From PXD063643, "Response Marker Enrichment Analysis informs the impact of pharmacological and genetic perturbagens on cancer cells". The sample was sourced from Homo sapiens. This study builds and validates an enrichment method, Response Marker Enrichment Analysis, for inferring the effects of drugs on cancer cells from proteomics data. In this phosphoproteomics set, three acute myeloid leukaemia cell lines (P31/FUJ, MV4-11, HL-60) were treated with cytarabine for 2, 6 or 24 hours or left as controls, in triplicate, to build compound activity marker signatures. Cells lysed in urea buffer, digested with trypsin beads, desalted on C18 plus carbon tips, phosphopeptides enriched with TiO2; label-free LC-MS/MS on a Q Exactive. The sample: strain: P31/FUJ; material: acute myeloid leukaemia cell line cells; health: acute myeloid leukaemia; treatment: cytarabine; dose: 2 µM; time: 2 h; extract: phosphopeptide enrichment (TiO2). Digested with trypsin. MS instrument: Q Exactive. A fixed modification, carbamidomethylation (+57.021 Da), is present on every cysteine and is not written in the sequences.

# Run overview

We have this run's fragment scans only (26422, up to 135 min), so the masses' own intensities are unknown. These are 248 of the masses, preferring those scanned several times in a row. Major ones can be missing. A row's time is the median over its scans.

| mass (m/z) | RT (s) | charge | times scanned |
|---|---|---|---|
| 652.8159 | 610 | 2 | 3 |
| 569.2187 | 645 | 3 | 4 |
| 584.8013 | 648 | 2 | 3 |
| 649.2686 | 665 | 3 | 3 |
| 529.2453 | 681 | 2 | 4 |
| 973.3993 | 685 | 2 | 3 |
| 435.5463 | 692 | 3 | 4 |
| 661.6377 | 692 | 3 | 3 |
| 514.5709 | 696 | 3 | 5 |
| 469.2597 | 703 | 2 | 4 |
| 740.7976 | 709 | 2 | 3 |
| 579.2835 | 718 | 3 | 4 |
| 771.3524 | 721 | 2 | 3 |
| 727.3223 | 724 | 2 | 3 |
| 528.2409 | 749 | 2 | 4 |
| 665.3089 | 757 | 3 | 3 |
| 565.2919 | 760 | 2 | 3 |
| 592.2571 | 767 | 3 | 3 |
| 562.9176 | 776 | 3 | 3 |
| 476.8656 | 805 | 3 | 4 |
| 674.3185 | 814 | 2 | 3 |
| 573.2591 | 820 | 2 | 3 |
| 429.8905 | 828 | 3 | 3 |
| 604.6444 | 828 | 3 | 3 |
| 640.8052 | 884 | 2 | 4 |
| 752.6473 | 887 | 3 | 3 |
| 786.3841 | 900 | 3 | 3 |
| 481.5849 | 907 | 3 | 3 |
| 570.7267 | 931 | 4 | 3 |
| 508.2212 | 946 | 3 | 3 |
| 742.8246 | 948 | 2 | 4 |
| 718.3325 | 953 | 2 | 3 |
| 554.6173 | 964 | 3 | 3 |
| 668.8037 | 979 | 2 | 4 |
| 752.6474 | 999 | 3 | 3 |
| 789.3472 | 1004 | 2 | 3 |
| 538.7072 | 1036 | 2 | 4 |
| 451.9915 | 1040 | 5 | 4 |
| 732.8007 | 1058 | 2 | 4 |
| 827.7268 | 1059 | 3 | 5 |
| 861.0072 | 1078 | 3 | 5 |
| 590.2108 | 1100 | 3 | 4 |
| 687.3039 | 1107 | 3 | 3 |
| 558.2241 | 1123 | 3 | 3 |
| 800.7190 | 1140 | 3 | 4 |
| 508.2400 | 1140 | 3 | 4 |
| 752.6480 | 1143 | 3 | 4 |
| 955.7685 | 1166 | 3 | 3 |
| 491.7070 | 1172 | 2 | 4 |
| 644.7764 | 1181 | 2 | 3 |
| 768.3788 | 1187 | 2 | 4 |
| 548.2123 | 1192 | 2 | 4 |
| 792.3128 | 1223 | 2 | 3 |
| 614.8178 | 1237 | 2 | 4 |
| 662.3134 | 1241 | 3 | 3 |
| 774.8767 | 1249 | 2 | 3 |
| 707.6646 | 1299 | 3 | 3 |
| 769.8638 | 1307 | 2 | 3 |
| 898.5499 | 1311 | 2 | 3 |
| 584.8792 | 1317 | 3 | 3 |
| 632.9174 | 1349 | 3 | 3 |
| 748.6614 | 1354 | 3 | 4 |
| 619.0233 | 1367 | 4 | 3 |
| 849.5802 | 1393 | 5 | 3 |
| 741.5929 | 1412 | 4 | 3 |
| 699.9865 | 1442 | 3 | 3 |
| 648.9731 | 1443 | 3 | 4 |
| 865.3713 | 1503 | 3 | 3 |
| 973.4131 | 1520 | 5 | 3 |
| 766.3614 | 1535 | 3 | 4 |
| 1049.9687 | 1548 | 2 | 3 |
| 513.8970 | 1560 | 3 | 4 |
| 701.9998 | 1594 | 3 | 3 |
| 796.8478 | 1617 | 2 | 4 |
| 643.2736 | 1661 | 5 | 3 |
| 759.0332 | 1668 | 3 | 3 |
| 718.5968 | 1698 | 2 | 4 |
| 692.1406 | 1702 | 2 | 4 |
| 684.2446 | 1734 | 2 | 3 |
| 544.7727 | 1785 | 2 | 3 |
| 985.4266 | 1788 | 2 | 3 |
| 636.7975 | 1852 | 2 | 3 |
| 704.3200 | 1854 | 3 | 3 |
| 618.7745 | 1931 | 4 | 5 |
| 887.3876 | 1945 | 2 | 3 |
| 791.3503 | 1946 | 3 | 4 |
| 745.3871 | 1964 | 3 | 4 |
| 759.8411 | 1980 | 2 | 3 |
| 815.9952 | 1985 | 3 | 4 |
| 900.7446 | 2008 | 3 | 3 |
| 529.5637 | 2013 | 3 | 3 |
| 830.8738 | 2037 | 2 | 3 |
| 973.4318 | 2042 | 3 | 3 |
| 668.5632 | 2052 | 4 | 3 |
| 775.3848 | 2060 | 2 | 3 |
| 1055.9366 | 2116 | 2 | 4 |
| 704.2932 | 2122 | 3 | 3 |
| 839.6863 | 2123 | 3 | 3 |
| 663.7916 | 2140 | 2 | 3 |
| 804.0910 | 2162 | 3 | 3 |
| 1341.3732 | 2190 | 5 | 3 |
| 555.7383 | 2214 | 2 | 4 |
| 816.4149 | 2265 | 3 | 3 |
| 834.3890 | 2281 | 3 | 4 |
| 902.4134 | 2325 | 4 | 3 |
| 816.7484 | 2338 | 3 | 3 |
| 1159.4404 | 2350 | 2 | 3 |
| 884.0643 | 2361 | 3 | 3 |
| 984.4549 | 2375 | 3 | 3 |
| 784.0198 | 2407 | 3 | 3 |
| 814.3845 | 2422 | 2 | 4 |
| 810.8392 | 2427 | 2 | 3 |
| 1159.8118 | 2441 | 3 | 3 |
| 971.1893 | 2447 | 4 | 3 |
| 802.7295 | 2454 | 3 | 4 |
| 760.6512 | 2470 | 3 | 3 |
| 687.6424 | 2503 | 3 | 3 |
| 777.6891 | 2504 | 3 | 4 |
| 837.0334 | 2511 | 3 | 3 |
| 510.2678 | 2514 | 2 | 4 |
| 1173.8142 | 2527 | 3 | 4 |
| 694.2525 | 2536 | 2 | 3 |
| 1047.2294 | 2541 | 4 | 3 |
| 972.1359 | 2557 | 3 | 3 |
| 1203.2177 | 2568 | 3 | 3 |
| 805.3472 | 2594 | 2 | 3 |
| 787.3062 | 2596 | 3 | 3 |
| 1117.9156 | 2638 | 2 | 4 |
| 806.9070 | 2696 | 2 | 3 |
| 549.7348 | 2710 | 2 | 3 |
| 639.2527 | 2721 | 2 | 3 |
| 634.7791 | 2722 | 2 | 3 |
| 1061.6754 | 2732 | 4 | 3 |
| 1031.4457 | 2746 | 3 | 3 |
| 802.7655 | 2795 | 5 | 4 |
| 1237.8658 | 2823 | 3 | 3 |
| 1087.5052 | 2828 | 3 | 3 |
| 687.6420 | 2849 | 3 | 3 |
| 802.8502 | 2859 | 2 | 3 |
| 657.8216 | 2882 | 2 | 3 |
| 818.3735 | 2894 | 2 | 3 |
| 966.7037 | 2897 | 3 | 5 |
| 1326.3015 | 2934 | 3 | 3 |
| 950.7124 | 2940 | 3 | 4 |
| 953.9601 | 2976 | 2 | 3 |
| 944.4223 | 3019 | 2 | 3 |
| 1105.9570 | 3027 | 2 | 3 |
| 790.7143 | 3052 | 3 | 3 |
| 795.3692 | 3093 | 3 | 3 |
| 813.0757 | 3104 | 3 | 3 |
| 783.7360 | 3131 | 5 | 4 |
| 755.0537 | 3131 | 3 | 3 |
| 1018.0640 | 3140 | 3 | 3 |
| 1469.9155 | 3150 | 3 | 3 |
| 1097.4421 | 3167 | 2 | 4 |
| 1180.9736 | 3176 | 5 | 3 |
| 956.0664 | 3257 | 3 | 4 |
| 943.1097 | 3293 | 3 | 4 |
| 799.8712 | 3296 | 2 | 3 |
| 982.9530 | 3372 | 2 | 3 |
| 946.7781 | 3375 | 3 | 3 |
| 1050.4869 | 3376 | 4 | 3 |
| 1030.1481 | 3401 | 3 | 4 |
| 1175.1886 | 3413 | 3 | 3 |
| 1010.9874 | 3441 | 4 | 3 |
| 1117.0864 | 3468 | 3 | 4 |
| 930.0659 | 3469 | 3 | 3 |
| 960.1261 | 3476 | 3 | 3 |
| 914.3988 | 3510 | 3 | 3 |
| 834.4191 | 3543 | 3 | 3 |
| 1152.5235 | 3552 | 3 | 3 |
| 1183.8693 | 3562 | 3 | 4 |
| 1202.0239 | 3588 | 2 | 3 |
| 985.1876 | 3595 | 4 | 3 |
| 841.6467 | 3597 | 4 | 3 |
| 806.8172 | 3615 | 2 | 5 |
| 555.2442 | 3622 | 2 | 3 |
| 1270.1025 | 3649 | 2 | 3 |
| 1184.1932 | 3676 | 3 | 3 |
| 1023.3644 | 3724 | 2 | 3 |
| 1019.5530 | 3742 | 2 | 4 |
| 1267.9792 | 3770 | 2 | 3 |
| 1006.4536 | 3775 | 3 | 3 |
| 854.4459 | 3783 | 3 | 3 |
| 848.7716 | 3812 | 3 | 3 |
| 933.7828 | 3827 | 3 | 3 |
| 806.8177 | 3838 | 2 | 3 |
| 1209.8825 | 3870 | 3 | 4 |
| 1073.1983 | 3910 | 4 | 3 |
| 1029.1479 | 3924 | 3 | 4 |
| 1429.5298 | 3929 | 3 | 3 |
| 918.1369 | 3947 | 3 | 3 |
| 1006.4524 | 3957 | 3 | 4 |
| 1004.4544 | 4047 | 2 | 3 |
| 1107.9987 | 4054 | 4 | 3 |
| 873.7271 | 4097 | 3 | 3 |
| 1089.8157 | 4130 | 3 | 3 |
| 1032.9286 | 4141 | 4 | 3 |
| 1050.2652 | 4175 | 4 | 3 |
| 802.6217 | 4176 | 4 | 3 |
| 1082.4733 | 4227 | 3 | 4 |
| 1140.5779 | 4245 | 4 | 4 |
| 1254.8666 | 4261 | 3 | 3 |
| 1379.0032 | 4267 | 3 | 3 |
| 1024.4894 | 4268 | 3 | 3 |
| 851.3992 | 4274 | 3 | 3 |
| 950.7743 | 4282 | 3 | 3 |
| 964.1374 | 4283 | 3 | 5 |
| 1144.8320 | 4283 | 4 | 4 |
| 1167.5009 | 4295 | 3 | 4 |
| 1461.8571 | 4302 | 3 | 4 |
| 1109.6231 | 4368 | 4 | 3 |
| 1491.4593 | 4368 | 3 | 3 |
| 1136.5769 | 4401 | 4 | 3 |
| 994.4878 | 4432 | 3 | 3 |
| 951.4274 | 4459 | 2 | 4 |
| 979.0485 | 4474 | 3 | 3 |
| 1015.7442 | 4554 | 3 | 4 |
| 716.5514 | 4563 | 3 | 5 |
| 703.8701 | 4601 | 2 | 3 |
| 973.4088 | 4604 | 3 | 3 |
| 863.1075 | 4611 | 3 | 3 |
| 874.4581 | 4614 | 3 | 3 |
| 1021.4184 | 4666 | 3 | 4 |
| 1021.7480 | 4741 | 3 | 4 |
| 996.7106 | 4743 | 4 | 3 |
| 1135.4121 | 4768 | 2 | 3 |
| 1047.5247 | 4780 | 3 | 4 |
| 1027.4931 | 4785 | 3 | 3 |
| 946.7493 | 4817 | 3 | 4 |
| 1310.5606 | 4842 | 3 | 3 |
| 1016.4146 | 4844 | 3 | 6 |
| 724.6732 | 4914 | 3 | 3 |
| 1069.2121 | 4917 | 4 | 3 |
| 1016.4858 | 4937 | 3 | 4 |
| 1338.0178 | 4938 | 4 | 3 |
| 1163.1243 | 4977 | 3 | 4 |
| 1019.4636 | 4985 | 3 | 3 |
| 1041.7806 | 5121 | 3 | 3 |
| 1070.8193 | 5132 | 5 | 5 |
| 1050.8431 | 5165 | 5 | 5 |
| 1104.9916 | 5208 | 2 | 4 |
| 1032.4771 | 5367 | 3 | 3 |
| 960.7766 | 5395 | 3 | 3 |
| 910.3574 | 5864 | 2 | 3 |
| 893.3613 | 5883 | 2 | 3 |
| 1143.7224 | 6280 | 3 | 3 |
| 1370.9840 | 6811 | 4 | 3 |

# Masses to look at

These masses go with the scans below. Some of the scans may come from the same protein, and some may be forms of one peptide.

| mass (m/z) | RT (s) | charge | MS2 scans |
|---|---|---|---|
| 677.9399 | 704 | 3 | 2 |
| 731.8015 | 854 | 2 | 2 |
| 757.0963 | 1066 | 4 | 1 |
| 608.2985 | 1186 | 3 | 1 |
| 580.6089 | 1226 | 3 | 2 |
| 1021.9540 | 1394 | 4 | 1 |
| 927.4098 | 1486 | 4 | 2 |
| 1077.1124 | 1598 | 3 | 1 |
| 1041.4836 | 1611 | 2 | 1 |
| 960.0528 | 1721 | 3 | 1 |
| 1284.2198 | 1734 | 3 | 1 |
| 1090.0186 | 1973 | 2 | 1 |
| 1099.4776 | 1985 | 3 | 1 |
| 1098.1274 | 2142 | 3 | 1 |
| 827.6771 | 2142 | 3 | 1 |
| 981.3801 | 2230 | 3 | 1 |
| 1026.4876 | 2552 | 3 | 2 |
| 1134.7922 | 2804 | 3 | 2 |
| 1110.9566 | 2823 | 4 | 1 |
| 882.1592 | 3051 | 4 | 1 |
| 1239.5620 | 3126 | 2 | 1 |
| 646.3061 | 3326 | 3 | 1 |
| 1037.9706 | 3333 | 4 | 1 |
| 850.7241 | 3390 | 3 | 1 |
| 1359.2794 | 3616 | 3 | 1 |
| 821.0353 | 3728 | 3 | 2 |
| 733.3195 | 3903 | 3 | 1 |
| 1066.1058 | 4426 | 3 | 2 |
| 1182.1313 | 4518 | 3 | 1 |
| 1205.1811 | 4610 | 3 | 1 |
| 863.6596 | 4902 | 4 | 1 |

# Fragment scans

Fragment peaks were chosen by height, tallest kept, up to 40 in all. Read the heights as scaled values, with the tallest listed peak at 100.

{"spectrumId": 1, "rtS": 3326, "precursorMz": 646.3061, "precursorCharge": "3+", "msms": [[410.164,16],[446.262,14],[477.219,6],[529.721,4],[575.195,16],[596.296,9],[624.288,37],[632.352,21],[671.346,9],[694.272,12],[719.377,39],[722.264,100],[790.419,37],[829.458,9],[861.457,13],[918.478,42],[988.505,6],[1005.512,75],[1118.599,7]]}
Fragment annotation: 632.352 y5+, 719.377 y6+ +S, 790.419 y7+ +A, 861.457 y8+ +A, 918.478 y9+ +G, 1005.512 y10+ +S, 1118.599 y11+ +L, 575.195 b6+, 722.264 b7+ +F, 410.164 b8++ +P, 477.219 b6-H3PO4+, 624.288 b7-H3PO4+, 529.721 b11-H2O++, 694.272 a7+
Best match: HAS(+79.97)AAGFPLSGAASWTLGR
Conf.: very high, 99%
Source protein: Rho GTPase-activating protein 45 (ARHGAP45, Q92619)

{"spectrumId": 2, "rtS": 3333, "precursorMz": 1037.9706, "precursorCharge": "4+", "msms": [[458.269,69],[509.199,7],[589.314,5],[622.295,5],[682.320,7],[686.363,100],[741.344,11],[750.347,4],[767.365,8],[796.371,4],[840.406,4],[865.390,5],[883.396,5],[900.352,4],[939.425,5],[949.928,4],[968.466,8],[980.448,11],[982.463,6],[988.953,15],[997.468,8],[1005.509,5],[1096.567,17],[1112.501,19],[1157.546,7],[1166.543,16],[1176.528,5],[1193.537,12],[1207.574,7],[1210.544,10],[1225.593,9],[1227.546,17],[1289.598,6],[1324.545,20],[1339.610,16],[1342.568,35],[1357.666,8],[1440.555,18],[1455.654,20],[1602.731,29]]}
Fragment annotation: 458.269 y4+, 589.314 y5+ +M, 686.363 y6+ +P, 1440.555 y12+, 1227.546 y32+++, 767.365 b7+, 997.468 b9+ +TE, 1112.501 b10+ +D, 1339.610 b12+ +VQ, 1342.568 y12-H3PO4+, 1455.654 y13-H3PO4+, 1602.731 y14-H3PO4+, 509.199 b5-NH3+, 622.295 b6-NH3+, 750.347 b7-NH3+, 980.448 b9-NH3+, 1193.537 b11-H2O+, 1166.543 b21-H2O++, 1289.598 b23-H2O++, 682.320 int(PPLQMD)
Best match: QNEPGLQTEDVQKPPLQMDNSVFLDDDS(+79.97)NQPMPVSR
Conf.: high, 90%
Source protein: UPF0688 protein C1orf174 (C1orf174, Q8IYL3)

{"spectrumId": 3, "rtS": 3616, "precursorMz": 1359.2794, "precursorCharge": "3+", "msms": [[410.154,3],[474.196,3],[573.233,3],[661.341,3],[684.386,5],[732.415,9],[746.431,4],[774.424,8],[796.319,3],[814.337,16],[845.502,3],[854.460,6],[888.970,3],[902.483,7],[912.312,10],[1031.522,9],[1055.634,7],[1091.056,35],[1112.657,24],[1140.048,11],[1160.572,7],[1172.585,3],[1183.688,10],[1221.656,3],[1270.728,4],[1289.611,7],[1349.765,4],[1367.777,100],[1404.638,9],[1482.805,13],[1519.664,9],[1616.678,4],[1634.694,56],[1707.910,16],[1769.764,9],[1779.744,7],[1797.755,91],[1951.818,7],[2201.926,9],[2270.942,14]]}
Fragment annotation: 732.415 y6+, 845.502 y7+ +L, 1055.634 y9+ +PL, 1112.657 y10+ +G, 1183.688 y11+ +A, 1270.728 y12+ +S, 1367.777 y13+ +P, 684.386 y13++, 1482.805 y14+ +D, 1707.910 y16+ +PQ, 854.460 y16++, 1140.048 y21++, 661.341 b5+, 774.424 b6+ +I, 902.483 b7+ +Q, 1031.522 b8+ +E, 1160.572 b9+ +E, 1289.611 b10+ +E, 1404.638 b11+ +D, 1519.664 b12+ +D, 1634.694 b13+ +D, 1797.755 b14+ +Y, 1951.818 b16+ +PG, 2201.926 b18+ +SY, 1349.765 y13-H2O+, 888.970 y17-H3PO4++, 1091.056 y21-H3PO4++, 1172.585 y22-H3PO4++, 1616.678 b13-H2O+, 1779.744 b14-H2O+, 2270.942 b19-H3PO4+, 746.431 a6+, 1769.764 a14+
Best match: RTFQQIQEEEDDDYPGSYS(+79.97)PQDPSAGPLLTEELIK
Conf.: high, 95%
Source protein: Regulation of nuclear pre-mRNA domain-containing protein 1B (RPRD1B, Q9NQG5)

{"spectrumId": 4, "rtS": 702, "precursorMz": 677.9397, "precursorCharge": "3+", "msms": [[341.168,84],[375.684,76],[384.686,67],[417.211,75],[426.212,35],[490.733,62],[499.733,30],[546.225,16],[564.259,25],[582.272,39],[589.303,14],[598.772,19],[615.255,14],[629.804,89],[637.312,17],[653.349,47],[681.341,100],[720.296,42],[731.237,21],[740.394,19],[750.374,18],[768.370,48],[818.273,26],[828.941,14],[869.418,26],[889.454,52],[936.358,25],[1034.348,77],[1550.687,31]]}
Fragment annotation: 731.237 y6+, 818.273 y7+ +S, 1034.348 y9+ +SE, 582.272 b6+, 681.341 b7+ +V, 341.168 b7++, 768.370 b8+ +S, 384.686 b8++, 869.418 b9+ +T, 499.733 b10++ +E, 546.225 y5-H3PO4+, 720.296 y7-H3PO4+, 936.358 y9-H3PO4+, 564.259 b6-H2O+, 375.684 b8-H2O++, 426.212 b9-H2O++, 490.733 b10-H2O++, 598.772 b12-H2O++, 653.349 a7+
Best match: RGGHSSVSTESESSSFHSS(+79.97)
Conf.: moderate, 75%
Close rivals: RGGHSSVSTESESSSFHS(+79.97)S - very low, 5%
These differ only in where the modification sits.
Source protein: C-X-C chemokine receptor type 4 (CXCR4, P61073)

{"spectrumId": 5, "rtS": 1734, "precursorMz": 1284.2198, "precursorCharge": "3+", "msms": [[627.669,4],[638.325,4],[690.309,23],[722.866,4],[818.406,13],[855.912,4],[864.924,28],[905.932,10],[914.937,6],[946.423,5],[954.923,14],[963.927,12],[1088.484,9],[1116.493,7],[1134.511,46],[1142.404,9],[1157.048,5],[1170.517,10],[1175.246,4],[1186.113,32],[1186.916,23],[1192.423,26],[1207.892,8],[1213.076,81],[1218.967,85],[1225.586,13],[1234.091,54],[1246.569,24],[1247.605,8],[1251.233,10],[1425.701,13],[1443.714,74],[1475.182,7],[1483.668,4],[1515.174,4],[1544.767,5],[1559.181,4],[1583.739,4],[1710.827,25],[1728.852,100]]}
Fragment annotation: 690.309 y6+, 818.406 y7+ +K, 1134.511 y11+, 1247.605 y12+ +I, 1443.714 y14+ +PV, 1544.767 y15+ +T, 1728.852 y17+ +PS, 864.924 y17++, 1157.048 y24++, 1234.091 y26++ +PG, 638.325 b5+, 1116.493 y11-H2O+, 1425.701 y14-H2O+, 1710.827 y17-H2O+, 855.912 y17-H2O++, 1225.586 y26-NH3++, 1515.174 y31-NH3++
Best match: KTS(+79.97)IKS(+79.97)HMSGS(+79.97)PGPGGSNTAPSTPVIGGSDKPGMEEK
Conf.: very low, 20%
Close rivals: KTS(+79.97)IKSHMS(+79.97)GS(+79.97)PGPGGSNTAPSTPVIGGSDKPGMEEK - very low, 15%; KTSIKS(+79.97)HMS(+79.97)GS(+79.97)PGPGGSNTAPSTPVIGGSDKPGMEEK - very low, 10%; KT(+79.97)SIKS(+79.97)HMSGS(+79.97)PGPGGSNTAPSTPVIGGSDKPGMEEK - very low, 10%
These differ only in where the modification sits.
Source protein: Extended synaptotagmin-2 (ESYT2, A0FGR8), if the peptide is right

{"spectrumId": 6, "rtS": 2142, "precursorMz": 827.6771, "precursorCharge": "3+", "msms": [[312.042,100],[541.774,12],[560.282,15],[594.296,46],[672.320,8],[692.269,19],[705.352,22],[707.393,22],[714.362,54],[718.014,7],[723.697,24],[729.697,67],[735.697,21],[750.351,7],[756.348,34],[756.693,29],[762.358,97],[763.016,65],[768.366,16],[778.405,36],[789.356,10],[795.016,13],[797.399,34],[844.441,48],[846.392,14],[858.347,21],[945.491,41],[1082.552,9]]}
Fragment annotation: 594.296 y5+, 707.393 y6+ +L, 844.441 y7+ +H, 945.491 y8+ +T, 1082.552 y9+ +H, 541.774 y9++, 714.362 y12++ +PFT, 846.392 y14++ +PS(+79.97), 705.352 y12-H2O++, 789.356 y13-NH3++, 797.399 y14-H3PO4++, 692.269 b6-H3PO4+, 795.016 p-H3PO4+++
Best match: GELS(+79.97)RS(+79.97)PS(+79.97)PFTHTHLAQGYR
Conf.: moderate, 80%
Source protein: Breast cancer type 1 susceptibility protein (BRCA1, P38398), if the peptide is right

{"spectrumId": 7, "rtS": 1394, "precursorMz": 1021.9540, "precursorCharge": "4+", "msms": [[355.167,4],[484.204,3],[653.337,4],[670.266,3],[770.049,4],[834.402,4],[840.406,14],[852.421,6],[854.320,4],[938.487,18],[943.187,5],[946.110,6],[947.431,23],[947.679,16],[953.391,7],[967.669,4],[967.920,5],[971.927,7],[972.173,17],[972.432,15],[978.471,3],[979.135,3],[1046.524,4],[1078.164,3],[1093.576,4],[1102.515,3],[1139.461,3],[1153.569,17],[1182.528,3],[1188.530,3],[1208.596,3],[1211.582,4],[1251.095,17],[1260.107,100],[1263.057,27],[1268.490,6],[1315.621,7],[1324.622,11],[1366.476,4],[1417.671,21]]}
Fragment annotation: 653.337 y6+, 852.421 y8+ +AQ, 1093.576 y11+ +AGL, 1208.596 y12+ +D, 938.487 y18++, 1211.582 y23++, 1260.107 y24++ +P, 840.406 y24+++, 1324.622 y25++ +E, 1417.671 y27++ +GE, 978.471 y28+++ +V, 1251.095 y24-H2O++, 1315.621 y25-H2O++, 484.204 int(PQEE), 670.266 int(PQEEAD)
Best match: VT(+79.97)PQEEADSDVGEEPDSENTPQKADKDAGLAQHSGPQK
Conf.: low, 60%
Close rivals: VTPQEEADS(+79.97)DVGEEPDSENTPQKADKDAGLAQHSGPQK - very low, 30%
These differ only in where the modification sits.
Source protein: FYVE, RhoGEF and PH domain-containing protein 3 (FGD3, Q5JSP0)

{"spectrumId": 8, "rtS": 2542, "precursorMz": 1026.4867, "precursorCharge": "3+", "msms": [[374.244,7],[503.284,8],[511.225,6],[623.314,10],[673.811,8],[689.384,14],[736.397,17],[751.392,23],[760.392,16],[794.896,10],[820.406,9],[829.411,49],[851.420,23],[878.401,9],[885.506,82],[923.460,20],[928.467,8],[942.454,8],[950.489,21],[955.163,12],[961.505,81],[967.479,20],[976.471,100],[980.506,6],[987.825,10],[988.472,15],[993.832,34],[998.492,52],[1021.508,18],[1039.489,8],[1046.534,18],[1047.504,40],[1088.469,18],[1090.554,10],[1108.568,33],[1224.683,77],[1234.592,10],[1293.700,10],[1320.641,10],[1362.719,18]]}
Fragment annotation: 374.244 y3+ +NIK, 503.284 y4+ +E, 689.384 y6+ +SV, 885.506 y8+ +PV, 1224.683 y11+ +PEL, 623.314 b5+, 736.397 b6+ +L, 851.420 b7+ +D, 950.489 b8+ +V, 1108.568 b10+ +AS, 1320.641 b12+ +PD, 760.392 b14++ +KA, 1293.700 y12-H3PO4+, 1090.554 b10-H2O+, 751.392 b14-H2O++, 794.896 b15-H3PO4++, 878.401 b16-H3PO4++, 1088.469 b19-NH3++, 993.832 p-H3PO4+++
Best match: VKEEHLDVASPDKAS(+79.97)S(+79.97)PELPVSVENIK
Conf.: high, 95%
Source protein: Lethal(3)malignant brain tumor-like protein 2 (L3MBTL2, Q969R5)

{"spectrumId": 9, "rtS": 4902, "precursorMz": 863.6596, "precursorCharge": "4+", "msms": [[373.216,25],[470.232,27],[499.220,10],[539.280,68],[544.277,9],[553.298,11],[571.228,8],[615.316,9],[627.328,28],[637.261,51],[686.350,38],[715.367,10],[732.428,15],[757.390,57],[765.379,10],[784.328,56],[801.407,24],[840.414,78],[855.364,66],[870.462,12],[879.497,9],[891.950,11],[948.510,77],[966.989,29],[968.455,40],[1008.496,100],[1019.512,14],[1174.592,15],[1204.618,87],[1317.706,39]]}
Fragment annotation: 637.261 y5+, 784.328 y6+ +F, 855.364 y7+ +A, 968.455 y8+ +L, 553.298 b5+, 840.414 b8+ +TGE, 1008.496 b10+ +PA, 1204.618 b12+ +PV, 1317.706 b13+ +L, 539.280 y5-H3PO4+, 686.350 y6-H3PO4+, 757.390 y7-H3PO4+, 870.462 y8-H3PO4+
Best match: ILDPNTGEPAPVLSS(+79.97)PPPADVSTFLAFPS(+79.97)PEK as its M+1 isotope
Conf.: low, 50%
Close rivals: ILDPNTGEPAPVLSSPPPADVS(+79.97)TFLAFPS(+79.97)PEK as its M+1 isotope - very low, 30%; ILDPNTGEPAPVLS(+79.97)SPPPADVSTFLAFPS(+79.97)PEK as its M+1 isotope - very low, 5%
These differ only in where the modification sits.
Source protein: Ran GTPase-activating protein 1 (RANGAP1, P46060)

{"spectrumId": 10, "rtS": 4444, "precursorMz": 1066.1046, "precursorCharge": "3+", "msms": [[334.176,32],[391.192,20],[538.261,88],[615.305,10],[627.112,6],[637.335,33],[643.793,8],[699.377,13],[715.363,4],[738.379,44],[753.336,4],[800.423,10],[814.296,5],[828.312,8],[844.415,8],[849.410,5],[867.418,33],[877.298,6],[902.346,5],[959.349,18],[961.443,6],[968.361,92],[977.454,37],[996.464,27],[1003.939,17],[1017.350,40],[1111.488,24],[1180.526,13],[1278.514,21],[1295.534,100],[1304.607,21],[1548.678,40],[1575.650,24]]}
Fragment annotation: 391.192 y3+ +ESR, 538.261 y4+ +F, 637.335 y5+ +V, 738.379 y6+ +T, 867.418 y7+ +E, 996.464 y8+ +E, 1111.488 y9+ +D, 334.176 b3+ +YGL, 977.454 b9+, 1304.607 b12+ +PTE, 849.410 y7-H2O+, 1180.526 y10-H3PO4+, 1295.534 y11-H3PO4+, 615.305 b6-NH3+, 844.415 b8-H2O+
Best match: YGLLANTEDPTEM(+15.99)AS(+79.97)LDS(+79.97)DEETVFESR as its M+1 isotope
Conf.: moderate, 75%
Close rivals: YGLLANTEDPT(+79.97)EM(+15.99)ASLDS(+79.97)DEETVFESR as its M+1 isotope - very low, 10%
These differ only in where the modification sits.
Source protein: Protein FAM174C (FAM174C, Q9BVV8)

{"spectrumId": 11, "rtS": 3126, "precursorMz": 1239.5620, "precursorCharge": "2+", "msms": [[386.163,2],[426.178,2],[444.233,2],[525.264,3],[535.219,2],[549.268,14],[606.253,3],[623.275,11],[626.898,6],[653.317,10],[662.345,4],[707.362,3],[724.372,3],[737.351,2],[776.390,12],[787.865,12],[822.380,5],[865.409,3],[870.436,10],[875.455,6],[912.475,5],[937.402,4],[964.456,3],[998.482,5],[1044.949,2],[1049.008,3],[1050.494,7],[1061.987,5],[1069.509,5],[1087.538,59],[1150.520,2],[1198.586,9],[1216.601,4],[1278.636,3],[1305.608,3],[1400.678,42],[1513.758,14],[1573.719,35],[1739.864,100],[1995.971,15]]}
Fragment annotation: 549.268 y4+, 662.345 y5+ +I, 776.390 y6+ +N, 875.455 y7+ +V, 1087.538 y9+ +PD, 1400.678 y12+ +GQQ, 1513.758 y13+ +L, 1739.864 y15+ +PE, 870.436 y15++, 1198.586 y10-NH3+, 386.163 b4-H3PO4+, 525.264 int(PELGQ)
Best match: QSST(+79.97)PSAPELGQQPDVNISEWK
Conf.: low, 40%
Close rivals: QSSTPS(+79.97)APELGQQPDVNISEWK - very low, 30%; QSS(+79.97)TPSAPELGQQPDVNISEWK - very low, 15%; QS(+79.97)STPSAPELGQQPDVNISEWK - very low, 5%
These differ only in where the modification sits.
Source protein: Isoform 2 of Phosphorylase b kinase regulatory subunit beta (PHKB, Q93100-2) (or a close relative)

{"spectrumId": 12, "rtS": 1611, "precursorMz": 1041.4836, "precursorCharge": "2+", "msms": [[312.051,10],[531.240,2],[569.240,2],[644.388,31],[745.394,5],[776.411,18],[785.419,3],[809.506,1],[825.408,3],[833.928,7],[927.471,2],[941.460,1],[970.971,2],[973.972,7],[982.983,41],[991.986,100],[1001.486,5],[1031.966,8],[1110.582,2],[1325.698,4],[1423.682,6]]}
Fragment annotation: 644.388 y5+, 825.408 y6+ +T(+79.97), 1423.682 y13+, 1325.698 y13-H3PO4+
Best match: ASIANSDGPTAGSQT(+79.97)PPFKR
Conf.: low, 55%
Source protein: Phosphatase and actin regulator 2 (PHACTR2, O75167), if the peptide is right

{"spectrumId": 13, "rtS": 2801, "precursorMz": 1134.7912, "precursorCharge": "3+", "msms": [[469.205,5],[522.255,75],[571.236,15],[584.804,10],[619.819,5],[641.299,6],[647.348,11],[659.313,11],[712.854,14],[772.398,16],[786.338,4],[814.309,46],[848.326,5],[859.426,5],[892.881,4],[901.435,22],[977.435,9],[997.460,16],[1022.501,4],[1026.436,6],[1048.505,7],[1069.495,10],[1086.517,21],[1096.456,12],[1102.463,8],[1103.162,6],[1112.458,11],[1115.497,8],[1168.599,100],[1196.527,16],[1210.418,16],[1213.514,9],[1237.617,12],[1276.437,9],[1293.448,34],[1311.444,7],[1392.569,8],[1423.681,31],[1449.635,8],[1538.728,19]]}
Fragment annotation: 522.255 y4+, 659.313 y5+ +H, 772.398 y6+ +L, 901.435 y7+ +E, 1168.599 y10+ +PGL, 584.804 y10++, 1210.418 b10+, 848.326 b15++, 641.299 y5-H2O+, 1237.617 y11-H3PO4+, 1538.728 y13-H3PO4+, 997.460 y18-H3PO4++, 814.309 b7-H3PO4+, 1293.448 b11-H2O+, 571.236 int(PSAEAD), 647.348 int(PGLELH)
Best match: CDDS(+79.97)PRTPSNTPSAEADWS(+79.97)PGLELHPDYK
Conf.: low, 55%
Close rivals: CDDSPRT(+79.97)PSNTPSAEADWS(+79.97)PGLELHPDYK - very low, 35%
These differ only in where the modification sits.
Source protein: Deoxynucleoside triphosphate triphosphohydrolase SAMHD1 (SAMHD1, Q9Y3Z3)

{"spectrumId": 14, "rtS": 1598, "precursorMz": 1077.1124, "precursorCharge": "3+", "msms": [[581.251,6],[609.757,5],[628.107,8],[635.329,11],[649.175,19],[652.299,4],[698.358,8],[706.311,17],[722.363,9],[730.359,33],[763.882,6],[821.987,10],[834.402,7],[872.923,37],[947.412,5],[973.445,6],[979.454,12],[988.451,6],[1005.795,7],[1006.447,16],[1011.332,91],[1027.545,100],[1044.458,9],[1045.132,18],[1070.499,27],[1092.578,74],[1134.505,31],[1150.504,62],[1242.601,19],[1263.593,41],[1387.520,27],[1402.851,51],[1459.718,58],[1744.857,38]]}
Fragment annotation: 706.311 y6+, 834.402 y7+ +K, 1150.504 y11+, 1263.593 y12+ +I, 1459.718 y14+ +PV, 730.359 y14++, 1744.857 y17+ +PST, 872.923 y17++, 698.358 y14-CH4SO++, 649.175 b6-H3PO4+, 1387.520 b15-H3PO4+, 1044.458 p-H3PO4+++
Best match: S(+79.97)HMSGS(+79.97)PGPGGSNTAPSTPVIGGSDKPGM(+15.99)EEK
Conf.: very low, 20%
Close rivals: SHMS(+79.97)GS(+79.97)PGPGGSNTAPSTPVIGGSDKPGM(+15.99)EEK - very low, 20%; S(+79.97)HMS(+79.97)GSPGPGGSNTAPSTPVIGGSDKPGM(+15.99)EEK - very low, 5%
These differ only in where the modification sits.
Source protein: Extended synaptotagmin-2 (ESYT2, A0FGR8), if the peptide is right

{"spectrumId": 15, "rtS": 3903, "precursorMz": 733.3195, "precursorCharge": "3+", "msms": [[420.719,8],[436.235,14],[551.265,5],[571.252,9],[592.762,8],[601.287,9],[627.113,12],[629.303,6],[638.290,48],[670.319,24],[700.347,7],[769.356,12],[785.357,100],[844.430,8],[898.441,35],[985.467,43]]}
Fragment annotation: 436.235 y3+ +NFR, 551.265 y4+ +D, 638.290 y5+ +S, 785.357 y6+ +F, 898.441 y7+ +L, 985.467 y8+ +S, 571.252 b6-H3PO4+, 670.319 b7-H3PO4+
Best match: S(+79.97)PFEGAVTESQSLFSDNFR
Conf.: high, 85%
Source protein: CCR4-NOT transcription complex subunit 4 (CNOT4, O95628)

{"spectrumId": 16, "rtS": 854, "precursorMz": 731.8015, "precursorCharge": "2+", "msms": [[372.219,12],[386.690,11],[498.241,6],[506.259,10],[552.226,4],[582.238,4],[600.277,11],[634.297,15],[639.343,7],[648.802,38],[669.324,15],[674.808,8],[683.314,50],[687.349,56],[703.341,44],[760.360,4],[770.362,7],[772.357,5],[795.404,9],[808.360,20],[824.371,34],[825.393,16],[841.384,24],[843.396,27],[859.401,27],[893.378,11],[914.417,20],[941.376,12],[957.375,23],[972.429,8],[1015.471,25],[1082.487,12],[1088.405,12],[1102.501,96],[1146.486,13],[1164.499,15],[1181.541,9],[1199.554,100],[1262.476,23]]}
Fragment annotation: 372.219 y3+ +QPK, 687.349 y6+ +PSM, 941.376 y8+ +SS(+79.97), 1088.405 y9+ +M(+15.99), 1262.476 y11+ +SS, 843.396 y8-H3PO4+, 1164.499 y11-H3PO4+
Best match: VTSSM(+15.99)SS(+79.97)PSMQPK
Conf.: low, 60%
Close rivals: VTSSMS(+79.97)SPSM(+15.99)QPK - very low, 15%; VTSSM(+15.99)S(+79.97)SPSMQPK - very low, 10%
These differ only in where the modification sits.
Source protein: Liprin-alpha-1 (PPFIA1, Q13136)

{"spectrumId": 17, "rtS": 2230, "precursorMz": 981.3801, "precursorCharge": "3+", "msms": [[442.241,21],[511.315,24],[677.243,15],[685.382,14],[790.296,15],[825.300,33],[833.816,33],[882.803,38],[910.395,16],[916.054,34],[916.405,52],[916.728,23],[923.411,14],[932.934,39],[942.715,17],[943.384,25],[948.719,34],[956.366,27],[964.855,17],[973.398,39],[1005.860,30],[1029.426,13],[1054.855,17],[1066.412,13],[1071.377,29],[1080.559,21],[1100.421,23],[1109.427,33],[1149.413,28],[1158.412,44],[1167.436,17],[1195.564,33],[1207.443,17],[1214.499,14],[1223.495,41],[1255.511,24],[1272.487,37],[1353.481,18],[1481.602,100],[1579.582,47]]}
Fragment annotation: 511.315 y5+, 685.382 y7+ +SS, 1080.559 y10+ +YTM, 1195.564 y11+ +D, 1167.436 y20++, 442.241 b4+, 825.300 b7+ +S(+79.97)SE, 956.366 b8+ +M, 1071.377 b9+ +D, 973.398 b9-H3PO4+, 882.803 b15-H3PO4++, 1054.855 b17-H2O++, 1272.487 b22-H3PO4++, 948.719 p-H3PO4+++
Best match: GRLDS(+79.97)SEMDHS(+79.97)ENEDYTMSSPLPGK
Conf.: low, 50%
Close rivals: GRLDSS(+79.97)EMDHS(+79.97)ENEDYTMSSPLPGK - very low, 35%
These differ only in where the modification sits.
Source protein: Sister chromatid cohesion protein PDS5 homolog B (PDS5B, Q9NTI5)

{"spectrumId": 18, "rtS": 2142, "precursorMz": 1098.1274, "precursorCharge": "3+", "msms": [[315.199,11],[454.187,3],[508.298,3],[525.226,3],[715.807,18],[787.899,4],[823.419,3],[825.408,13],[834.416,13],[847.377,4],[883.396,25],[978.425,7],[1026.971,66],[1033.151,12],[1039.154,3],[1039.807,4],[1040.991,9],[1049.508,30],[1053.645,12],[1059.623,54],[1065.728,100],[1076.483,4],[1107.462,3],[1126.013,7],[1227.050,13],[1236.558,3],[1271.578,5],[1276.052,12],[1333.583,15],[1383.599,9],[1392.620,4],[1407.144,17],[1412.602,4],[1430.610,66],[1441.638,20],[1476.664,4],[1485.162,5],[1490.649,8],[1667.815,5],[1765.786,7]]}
Fragment annotation: 315.199 y3+ +PAK, 1271.578 b11+, 1412.602 y14-NH3+, 1765.786 b17-H3PO4+, 883.396 b17-H3PO4++
Best match: KSSFNVS(+79.97)DVARPEAAGS(+79.97)PPEEGGCTEGTPAK
Conf.: very low, 20%
Close rivals: KS(+79.97)SFNVSDVARPEAAGS(+79.97)PPEEGGCTEGTPAK - very low, 20%; KSS(+79.97)FNVSDVARPEAAGS(+79.97)PPEEGGCTEGTPAK - very low, 20%
These differ only in where the modification sits.
Source protein: Rho GTPase-activating protein 45 (ARHGAP45, Q92619), if the peptide is right

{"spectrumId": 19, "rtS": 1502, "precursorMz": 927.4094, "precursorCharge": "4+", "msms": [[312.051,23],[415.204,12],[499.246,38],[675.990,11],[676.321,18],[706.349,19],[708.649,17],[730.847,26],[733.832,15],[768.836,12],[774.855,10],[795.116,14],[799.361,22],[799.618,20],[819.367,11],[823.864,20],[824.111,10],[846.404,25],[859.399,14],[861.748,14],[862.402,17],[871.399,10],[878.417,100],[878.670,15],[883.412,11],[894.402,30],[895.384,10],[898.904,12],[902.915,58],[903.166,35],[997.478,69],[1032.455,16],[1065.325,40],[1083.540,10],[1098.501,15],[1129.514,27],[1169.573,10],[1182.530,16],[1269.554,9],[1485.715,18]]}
Fragment annotation: 706.349 y8+, 997.478 y11+ +PGH, 499.246 y11++, 1169.573 y13+ +AT, 730.847 y16++ +PGH, 708.649 y22+++, 823.864 y34++++, 415.204 b3+ +IWD, 1269.554 b24++, 883.412 y10-NH3+, 1485.715 b15-H3PO4+, 902.915 p-H3PO4++++, 824.111 y34++++ isotope, 903.166 p-H3PO4++++ isotope
Best match: IWDPTPSHT(+79.97)PAGAATPGRGDT(+79.97)PGHATPGHGGATSSAR
Conf.: very low, 20%
Close rivals: IWDPT(+79.97)PSHTPAGAATPGRGDT(+79.97)PGHATPGHGGATSSAR - very low, 15%; IWDPTPS(+79.97)HTPAGAATPGRGDT(+79.97)PGHATPGHGGATSSAR - very low, 5%; IWDPTPSHTPAGAAT(+79.97)PGRGDT(+79.97)PGHATPGHGGATSSAR - very low, 5%
These differ only in where the modification sits.
Source protein: Splicing factor 3B subunit 1 (SF3B1, O75533), if the peptide is right

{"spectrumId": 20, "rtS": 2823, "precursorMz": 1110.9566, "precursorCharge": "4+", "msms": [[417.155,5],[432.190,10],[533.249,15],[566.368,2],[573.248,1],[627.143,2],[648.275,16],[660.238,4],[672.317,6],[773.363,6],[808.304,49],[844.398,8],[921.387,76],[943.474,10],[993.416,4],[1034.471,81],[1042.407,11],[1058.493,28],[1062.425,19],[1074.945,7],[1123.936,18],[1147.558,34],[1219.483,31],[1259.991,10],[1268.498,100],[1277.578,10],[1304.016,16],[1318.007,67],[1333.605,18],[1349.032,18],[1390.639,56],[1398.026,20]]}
Fragment annotation: 533.249 y4+, 648.275 y5+ +D, 808.304 y6+ +C, 921.387 y7+ +L, 1034.471 y8+ +I, 1147.558 y9+ +I, 1333.605 y11+ +GE, 1390.639 y12+ +G, 573.248 b5+, 672.317 b6+ +V, 773.363 b7+ +T, 844.398 b8+ +A, 943.474 b9+ +V, 1058.493 b10+ +D, 1042.407 b18++, 1123.936 b19++ +Y, 1318.007 b22++ +CEV, 1398.026 b23++ +C, 993.416 b18-H3PO4++, 1074.945 b19-H3PO4++, 1219.483 b21-H3PO4++, 1349.032 b23-H3PO4++, 417.155 int(CQQ)
Best match: KGEEEVTAVDGYET(+79.97)DHQDYCEVCQQGGEIILCDTCPR
Conf.: high, 95%
Source protein: Chromodomain-helicase-DNA-binding protein 4 (CHD4, Q14839)

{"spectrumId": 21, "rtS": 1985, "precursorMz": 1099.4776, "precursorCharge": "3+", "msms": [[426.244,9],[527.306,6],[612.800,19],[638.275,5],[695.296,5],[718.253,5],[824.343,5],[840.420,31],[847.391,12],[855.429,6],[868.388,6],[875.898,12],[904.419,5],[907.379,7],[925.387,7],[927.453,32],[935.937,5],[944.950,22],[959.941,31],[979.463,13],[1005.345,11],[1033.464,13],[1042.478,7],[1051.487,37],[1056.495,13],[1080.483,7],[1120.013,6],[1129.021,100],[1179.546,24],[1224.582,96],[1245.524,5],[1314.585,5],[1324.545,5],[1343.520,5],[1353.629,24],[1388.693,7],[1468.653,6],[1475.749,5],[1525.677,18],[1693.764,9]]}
Fragment annotation: 1324.545 y11+, 868.388 y8-H3PO4+, 1468.653 b27-H3PO4++, 1525.677 b28-H3PO4++
Best match: TPEMINQGTNQTEQNGQVMNITNS(+79.97)GHENK as its M+2 isotope
Conf.: very low, 35%
Close rivals: TPEMINQGTNQTEQNGQVMNIT(+79.97)NSGHENK as its M+2 isotope - very low, 15%; TPEMINQGTNQTEQN(+0.98)GQVMNIT(+79.97)NSGHENK as its M+1 isotope - very low, 5%
Source protein: Breast cancer type 1 susceptibility protein (BRCA1, P38398), if the peptide is right

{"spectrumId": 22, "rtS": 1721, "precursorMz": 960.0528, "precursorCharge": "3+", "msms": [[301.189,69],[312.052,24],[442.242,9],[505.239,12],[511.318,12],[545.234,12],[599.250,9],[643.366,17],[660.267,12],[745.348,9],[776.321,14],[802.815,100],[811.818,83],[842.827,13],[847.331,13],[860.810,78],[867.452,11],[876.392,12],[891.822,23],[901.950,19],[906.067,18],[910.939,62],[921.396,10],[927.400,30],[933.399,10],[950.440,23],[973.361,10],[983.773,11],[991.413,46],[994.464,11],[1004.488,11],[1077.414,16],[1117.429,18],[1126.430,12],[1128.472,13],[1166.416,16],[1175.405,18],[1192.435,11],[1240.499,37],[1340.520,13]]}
Fragment annotation: 301.189 y3+ +PGK, 511.318 y5+ +PL, 442.242 b4+, 745.348 b7+ +SSE, 876.392 b8+ +M, 991.413 b9+ +D, 1128.472 b10+ +H, 891.822 b15++, 973.361 b16++ +Y, 599.250 b11-H3PO4++, 842.827 b15-H3PO4++, 1175.405 b20-H2O++, 1240.499 b22-H3PO4++, 927.400 p-H3PO4+++
Best match: GRLDSSEMDHS(+79.97)ENEDYTM(+15.99)SSPLPGK
Conf.: high, 90%
Source protein: Sister chromatid cohesion protein PDS5 homolog B (PDS5B, Q9NTI5)

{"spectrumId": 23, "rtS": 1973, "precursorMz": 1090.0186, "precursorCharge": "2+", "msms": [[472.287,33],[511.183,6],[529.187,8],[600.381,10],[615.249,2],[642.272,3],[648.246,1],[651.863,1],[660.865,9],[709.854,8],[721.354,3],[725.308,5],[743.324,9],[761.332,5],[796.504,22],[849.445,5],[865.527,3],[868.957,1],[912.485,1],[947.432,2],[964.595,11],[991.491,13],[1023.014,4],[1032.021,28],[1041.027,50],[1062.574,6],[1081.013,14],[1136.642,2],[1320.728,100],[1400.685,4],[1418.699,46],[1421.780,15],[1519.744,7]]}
Fragment annotation: 472.287 y4+, 600.381 y5+ +K, 796.504 y7+ +PV, 1062.574 y9+ +VS(+79.97), 1418.699 y13+, 709.854 y13++, 1519.744 y14+ +T, 761.332 b7+, 865.527 y8-H3PO4+, 964.595 y9-H3PO4+, 1136.642 y11-H3PO4+, 1320.728 y13-H3PO4+, 1400.685 y13-H2O+, 660.865 y13-H3PO4++, 1421.780 y14-H3PO4+, 868.957 y17-H3PO4++, 912.485 y18-H3PO4++, 529.187 b5-H2O+, 642.272 b6-H2O+, 743.324 b7-H2O+, 1041.027 p-H3PO4++, 1081.013 p-H2O++
Best match: EQSSDLTPSGDVS(+79.97)PVKPLSR
Conf.: very high, 99%
Source protein: Microprocessor complex subunit DGCR8 (DGCR8, Q8WYQ5)

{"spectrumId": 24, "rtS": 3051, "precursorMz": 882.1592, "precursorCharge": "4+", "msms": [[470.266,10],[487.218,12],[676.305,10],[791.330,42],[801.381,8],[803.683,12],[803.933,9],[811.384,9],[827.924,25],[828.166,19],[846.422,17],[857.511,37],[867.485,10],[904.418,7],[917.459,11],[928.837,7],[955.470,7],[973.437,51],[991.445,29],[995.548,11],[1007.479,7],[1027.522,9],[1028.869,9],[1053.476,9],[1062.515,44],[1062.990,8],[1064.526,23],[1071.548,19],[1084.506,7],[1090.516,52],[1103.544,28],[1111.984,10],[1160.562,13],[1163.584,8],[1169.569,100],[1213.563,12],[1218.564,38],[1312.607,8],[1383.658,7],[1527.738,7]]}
Fragment annotation: 470.266 y4+, 1218.564 y21++, 676.305 b5+, 791.330 b6+ +D, 904.418 b7+ +I, 991.445 b8+ +S, 1090.516 b9+ +V, 955.470 y9-H3PO4+, 1084.506 y10-H3PO4+, 1213.563 y11-H3PO4+, 1312.607 y12-H3PO4+, 1527.738 y14-H3PO4+, 1007.479 y18-H3PO4++, 1111.984 y19-NH3++, 973.437 b8-H2O+, 487.218 b8-H2O++, 1169.569 b10-H2O+, 1163.584 b20-H2O++, 1062.515 a9+
Best match: REDFQDISVPVQEDELSKVEESSEIS(+79.97)PEPK
Conf.: moderate, 70%
Close rivals: REDFQDISVPVQEDELSKVEESS(+79.97)EISPEPK - very low, 10%; REDFQDISVPVQEDELSKVEES(+79.97)SEISPEPK - very low, 5%
These differ only in where the modification sits.
Source protein: Ubiquitin carboxyl-terminal hydrolase 1 (USP1, O94782)

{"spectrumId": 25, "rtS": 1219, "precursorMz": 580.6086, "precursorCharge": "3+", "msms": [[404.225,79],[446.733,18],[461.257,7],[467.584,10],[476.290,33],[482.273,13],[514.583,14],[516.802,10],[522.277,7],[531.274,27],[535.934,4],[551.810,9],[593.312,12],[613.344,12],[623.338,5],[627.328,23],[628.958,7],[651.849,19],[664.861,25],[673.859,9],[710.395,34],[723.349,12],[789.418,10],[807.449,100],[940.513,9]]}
Fragment annotation: 613.344 y5+, 710.395 y6+ +P, 807.449 y7+ +P, 404.225 y7++, 516.802 y9++ +PK, 673.859 y13-H3PO4++
Best match: (-17.03)-QSPGSTS(+79.97)PKPPHTLSR
Conf.: low, 55%
Close rivals: (-17.03)-QSPGS(+79.97)TSPKPPHTLSR - very low, 10%; (-17.03)-QS(+79.97)PGSTSPKPPHTLSR - very low, 10%; (-17.03)-QSPGST(+79.97)SPKPPHTLSR - very low, 10%
These differ only in where the modification sits.
Source protein: Ribosomal RNA-processing protein 8 (RRP8, O43159)

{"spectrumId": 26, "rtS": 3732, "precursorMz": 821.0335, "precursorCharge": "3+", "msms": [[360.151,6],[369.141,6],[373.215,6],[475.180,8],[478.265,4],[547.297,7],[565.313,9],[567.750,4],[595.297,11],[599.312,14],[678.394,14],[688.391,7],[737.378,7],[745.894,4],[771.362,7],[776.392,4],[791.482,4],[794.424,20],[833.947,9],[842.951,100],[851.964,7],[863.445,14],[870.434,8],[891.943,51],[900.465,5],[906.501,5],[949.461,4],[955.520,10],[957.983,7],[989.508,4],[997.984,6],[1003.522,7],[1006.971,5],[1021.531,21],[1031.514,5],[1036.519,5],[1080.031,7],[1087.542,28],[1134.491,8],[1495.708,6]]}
Fragment annotation: 776.392 y6+, 1087.542 y9+ +PDV, 870.434 y15++, 949.461 y17++ +SA, 997.984 y18++ +P, 369.141 b4-H3PO4+
Best match: (-17.03)-QSST(+79.97)PSAPELGQQPDVNISEWK
Conf.: very low, 30%
Close rivals: (-17.03)-QSS(+79.97)TPSAPELGQQPDVNISEWK - very low, 15%; (-17.03)-QS(+79.97)STPSAPELGQQPDVNISEWK - very low, 10%
These differ only in where the modification sits.
Source protein: Isoform 2 of Phosphorylase b kinase regulatory subunit beta (PHKB, Q93100-2) (or a close relative), if the peptide is right

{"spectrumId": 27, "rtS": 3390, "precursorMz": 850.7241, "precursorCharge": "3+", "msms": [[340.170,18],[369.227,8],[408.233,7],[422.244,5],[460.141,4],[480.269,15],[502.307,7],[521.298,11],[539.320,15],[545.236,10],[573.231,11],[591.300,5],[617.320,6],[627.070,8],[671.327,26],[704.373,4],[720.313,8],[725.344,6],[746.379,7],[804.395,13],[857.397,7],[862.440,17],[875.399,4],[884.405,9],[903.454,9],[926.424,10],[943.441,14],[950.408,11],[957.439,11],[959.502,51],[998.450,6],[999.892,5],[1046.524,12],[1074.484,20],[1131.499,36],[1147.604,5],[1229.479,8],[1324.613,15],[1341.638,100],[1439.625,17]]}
Fragment annotation: 502.307 y4+, 617.320 y5+ +D, 746.379 y6+ +E, 1229.479 y10+, 1439.625 y12+ +PL, 720.313 y12++, 539.320 b6+, 998.450 b10+, 857.397 y7-NH3+, 943.441 y8-H3PO4+, 1074.484 y9-H3PO4+, 1131.499 y10-H3PO4+, 1341.638 y12-H3PO4+, 671.327 y12-H3PO4++, 957.439 y17-H3PO4++, 521.298 b6-H2O+, 573.231 int(PDSCL)
Best match: VGAPTIPDSCLPLGMS(+79.97)QEDNQLK
Conf.: high, 90%
Source protein: Polyribonucleotide 5'-hydroxyl-kinase Clp1 (CLP1, Q92989)

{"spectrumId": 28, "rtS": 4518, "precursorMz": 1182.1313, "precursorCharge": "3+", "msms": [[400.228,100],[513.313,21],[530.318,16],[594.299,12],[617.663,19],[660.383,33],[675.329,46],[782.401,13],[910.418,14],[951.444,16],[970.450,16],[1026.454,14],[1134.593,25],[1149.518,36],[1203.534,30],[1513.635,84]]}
Fragment annotation: 400.228 y3+ +QPR, 513.313 y4+ +I, 660.383 y5+ +F, 1203.534 y10-H3PO4+
Best match: T(+79.97)FAPLPEFEQEEDDGEVTEDS(+79.97)DEDFIQPR
Conf.: very low, 30%
Close rivals: TFAPLPEFEQEEDDGEVT(+79.97)EDS(+79.97)DEDFIQPR - very low, 25%
These differ only in where the modification sits.
Source protein: E3 ubiquitin-protein ligase TRIM33 (TRIM33, Q9UPN9), if the peptide is right

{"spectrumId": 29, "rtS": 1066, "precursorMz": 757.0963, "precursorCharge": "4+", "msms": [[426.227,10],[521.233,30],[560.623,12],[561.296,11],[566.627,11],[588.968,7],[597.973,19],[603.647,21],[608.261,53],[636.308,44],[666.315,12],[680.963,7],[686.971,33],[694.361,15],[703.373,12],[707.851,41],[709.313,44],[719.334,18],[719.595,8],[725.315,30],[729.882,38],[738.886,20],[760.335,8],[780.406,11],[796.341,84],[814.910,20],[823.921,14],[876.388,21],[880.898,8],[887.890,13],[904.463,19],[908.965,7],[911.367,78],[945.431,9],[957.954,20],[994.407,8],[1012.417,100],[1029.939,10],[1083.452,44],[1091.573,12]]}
Fragment annotation: 521.233 y5+, 608.261 y6+ +S, 709.313 y7+ +T, 796.341 y8+ +S, 911.367 y9+ +D, 1012.417 y10+ +T, 1083.452 y11+ +A, 994.407 y10-H2O+, 694.361 b13-H3PO4++, 729.882 b14-H3PO4++, 780.406 b15-H3PO4++, 823.921 b16-H3PO4++
Best match: QEKPAEKPAET(+79.97)PVATSPTATDSTSGDSSR
Conf.: moderate, 80%
Close rivals: QEKPAEKPAETPVATS(+79.97)PTATDSTSGDSSR - very low, 5%
These differ only in where the modification sits.
Source protein: UV excision repair protein RAD23 homolog B (RAD23B, P54727)

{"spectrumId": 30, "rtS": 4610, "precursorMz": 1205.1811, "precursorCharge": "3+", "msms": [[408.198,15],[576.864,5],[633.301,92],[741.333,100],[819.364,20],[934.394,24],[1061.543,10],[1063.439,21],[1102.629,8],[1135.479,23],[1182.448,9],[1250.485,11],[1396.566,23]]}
Fragment annotation: 633.301 y5+, 819.364 y7+ +GE, 934.394 y8+ +D, 1063.439 y9+ +E, 1396.566 y12+ +FDA
Best match: GLLGTS(+79.97)LLLDTVESESDDEYFDAEDGEPQTCK
Conf.: very low, 15%
Close rivals: GLLGTSLLLDTVESES(+79.97)DDEYFDAEDGEPQTCK - very low, 10%; GLLGTSLLLDTVES(+79.97)ESDDEYFDAEDGEPQTCK - very low, 10%; GLLGTSLLLDTVESESDDEY(+79.97)FDAEDGEPQTCK - very low, 5%
These differ only in where the modification sits.
Source protein: Intermembrane lipid transfer protein VPS13C (VPS13C, Q709C8), if the peptide is right

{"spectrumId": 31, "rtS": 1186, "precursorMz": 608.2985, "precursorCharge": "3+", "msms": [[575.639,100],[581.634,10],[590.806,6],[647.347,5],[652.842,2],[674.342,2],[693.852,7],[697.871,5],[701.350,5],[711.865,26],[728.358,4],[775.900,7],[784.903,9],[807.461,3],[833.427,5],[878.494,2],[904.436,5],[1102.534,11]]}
Fragment annotation: 674.342 y5+, 904.436 y7+ +TE, 1102.534 y9+ +PT, 693.852 y11++ +QR, 728.358 y12-H3PO4++, 784.903 y13-H3PO4++, 590.806 b10-H3PO4++, 647.347 b11-H3PO4++, 711.865 b12-H3PO4++, 775.900 b13-H3PO4++, 575.639 p-H3PO4+++
Best match: RLS(+79.97)QRPTTEELEQR
Conf.: high, 90%
Close rivals: RLSQRPT(+79.97)TEELEQR - very low, 5%
These differ only in where the modification sits.
Source protein: Phosphatase and actin regulator 2 (PHACTR2, O75167)

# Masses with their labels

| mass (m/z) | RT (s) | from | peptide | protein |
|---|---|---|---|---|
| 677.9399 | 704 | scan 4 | RGGHSSVSTESESSSFHSS(+79.97) (site uncertain) | CXCR4 |
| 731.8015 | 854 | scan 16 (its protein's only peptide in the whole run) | VTSSM(+15.99)SS(+79.97)PSMQPK (site uncertain) | PPFIA1 (rests on one peptide) |
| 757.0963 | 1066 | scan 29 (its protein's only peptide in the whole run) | QEKPAEKPAET(+79.97)PVATSPTATDSTSGDSSR (site uncertain) | RAD23B (rests on one peptide) |
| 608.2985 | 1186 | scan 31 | RLS(+79.97)QRPTTEELEQR (site uncertain) | PHACTR2 |
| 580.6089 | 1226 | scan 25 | (-17.03)-QSPGSTS(+79.97)PKPPHTLSR (site uncertain) | RRP8 |
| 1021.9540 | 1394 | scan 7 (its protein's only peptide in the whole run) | VT(+79.97)PQEEADSDVGEEPDSENTPQKADKDAGLAQHSGPQK (site uncertain) | FGD3 (rests on one peptide) |
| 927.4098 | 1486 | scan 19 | IWDPTPSHT(+79.97)PAGAATPGRGDT(+79.97)PGHATPGHGGATSSAR (only a guess) | SF3B1, if the peptide is right |
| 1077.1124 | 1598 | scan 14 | S(+79.97)HMSGS(+79.97)PGPGGSNTAPSTPVIGGSDKPGM(+15.99)EEK (only a guess) | ESYT2, if the peptide is right |
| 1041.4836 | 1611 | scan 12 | ASIANSDGPTAGSQT(+79.97)PPFKR (uncertain) | PHACTR2, if the peptide is right |
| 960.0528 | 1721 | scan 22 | GRLDSSEMDHS(+79.97)ENEDYTM(+15.99)SSPLPGK | PDS5B |
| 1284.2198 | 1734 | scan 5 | KTS(+79.97)IKS(+79.97)HMSGS(+79.97)PGPGGSNTAPSTPVIGGSDKPGMEEK (only a guess) | ESYT2, if the peptide is right |
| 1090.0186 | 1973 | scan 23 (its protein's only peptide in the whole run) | EQSSDLTPSGDVS(+79.97)PVKPLSR | DGCR8 (rests on one peptide) |
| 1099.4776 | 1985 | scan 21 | TPEMINQGTNQTEQNGQVMNITNS(+79.97)GHENK as its M+2 isotope (only a guess) | BRCA1, if the peptide is right |
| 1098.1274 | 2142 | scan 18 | KSSFNVS(+79.97)DVARPEAAGS(+79.97)PPEEGGCTEGTPAK (only a guess) | ARHGAP45, if the peptide is right |
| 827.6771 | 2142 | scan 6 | GELS(+79.97)RS(+79.97)PS(+79.97)PFTHTHLAQGYR (uncertain) | BRCA1, if the peptide is right |
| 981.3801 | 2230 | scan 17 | GRLDS(+79.97)SEMDHS(+79.97)ENEDYTMSSPLPGK (site uncertain) | PDS5B |
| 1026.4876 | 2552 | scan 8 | VKEEHLDVASPDKAS(+79.97)S(+79.97)PELPVSVENIK | L3MBTL2 |
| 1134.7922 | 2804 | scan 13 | CDDS(+79.97)PRTPSNTPSAEADWS(+79.97)PGLELHPDYK (site uncertain) | SAMHD1 |
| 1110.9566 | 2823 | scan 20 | KGEEEVTAVDGYET(+79.97)DHQDYCEVCQQGGEIILCDTCPR | CHD4 |
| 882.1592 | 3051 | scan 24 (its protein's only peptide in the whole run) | REDFQDISVPVQEDELSKVEESSEIS(+79.97)PEPK (site uncertain) | USP1 (rests on one peptide) |
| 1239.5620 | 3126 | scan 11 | QSST(+79.97)PSAPELGQQPDVNISEWK (site uncertain) | PHKB (or a close relative) |
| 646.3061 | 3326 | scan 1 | HAS(+79.97)AAGFPLSGAASWTLGR | ARHGAP45 |
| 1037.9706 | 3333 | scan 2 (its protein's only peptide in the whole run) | QNEPGLQTEDVQKPPLQMDNSVFLDDDS(+79.97)NQPMPVSR | C1orf174 (rests on one peptide) |
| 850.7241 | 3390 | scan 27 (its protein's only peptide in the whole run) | VGAPTIPDSCLPLGMS(+79.97)QEDNQLK | CLP1 (rests on one peptide) |
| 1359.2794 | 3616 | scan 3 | RTFQQIQEEEDDDYPGSYS(+79.97)PQDPSAGPLLTEELIK | RPRD1B |
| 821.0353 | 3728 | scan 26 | (-17.03)-QSST(+79.97)PSAPELGQQPDVNISEWK (only a guess) | PHKB (or a close relative), if the peptide is right |
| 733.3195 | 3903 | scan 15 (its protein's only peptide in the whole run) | S(+79.97)PFEGAVTESQSLFSDNFR | CNOT4 (rests on one peptide) |
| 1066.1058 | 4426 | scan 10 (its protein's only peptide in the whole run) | YGLLANTEDPTEM(+15.99)AS(+79.97)LDS(+79.97)DEETVFESR as its M+1 isotope (site uncertain) | FAM174C (rests on one peptide) |
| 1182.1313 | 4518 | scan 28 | T(+79.97)FAPLPEFEQEEDDGEVTEDS(+79.97)DEDFIQPR (only a guess) | TRIM33, if the peptide is right |
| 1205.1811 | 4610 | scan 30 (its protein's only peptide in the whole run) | GLLGTS(+79.97)LLLDTVESESDDEYFDAEDGEPQTCK (only a guess) | VPS13C, if the peptide is right (rests on one peptide) |
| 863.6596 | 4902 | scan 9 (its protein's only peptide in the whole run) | ILDPNTGEPAPVLSS(+79.97)PPPADVSTFLAFPS(+79.97)PEK as its M+1 isotope (site uncertain) | RANGAP1 (rests on one peptide) |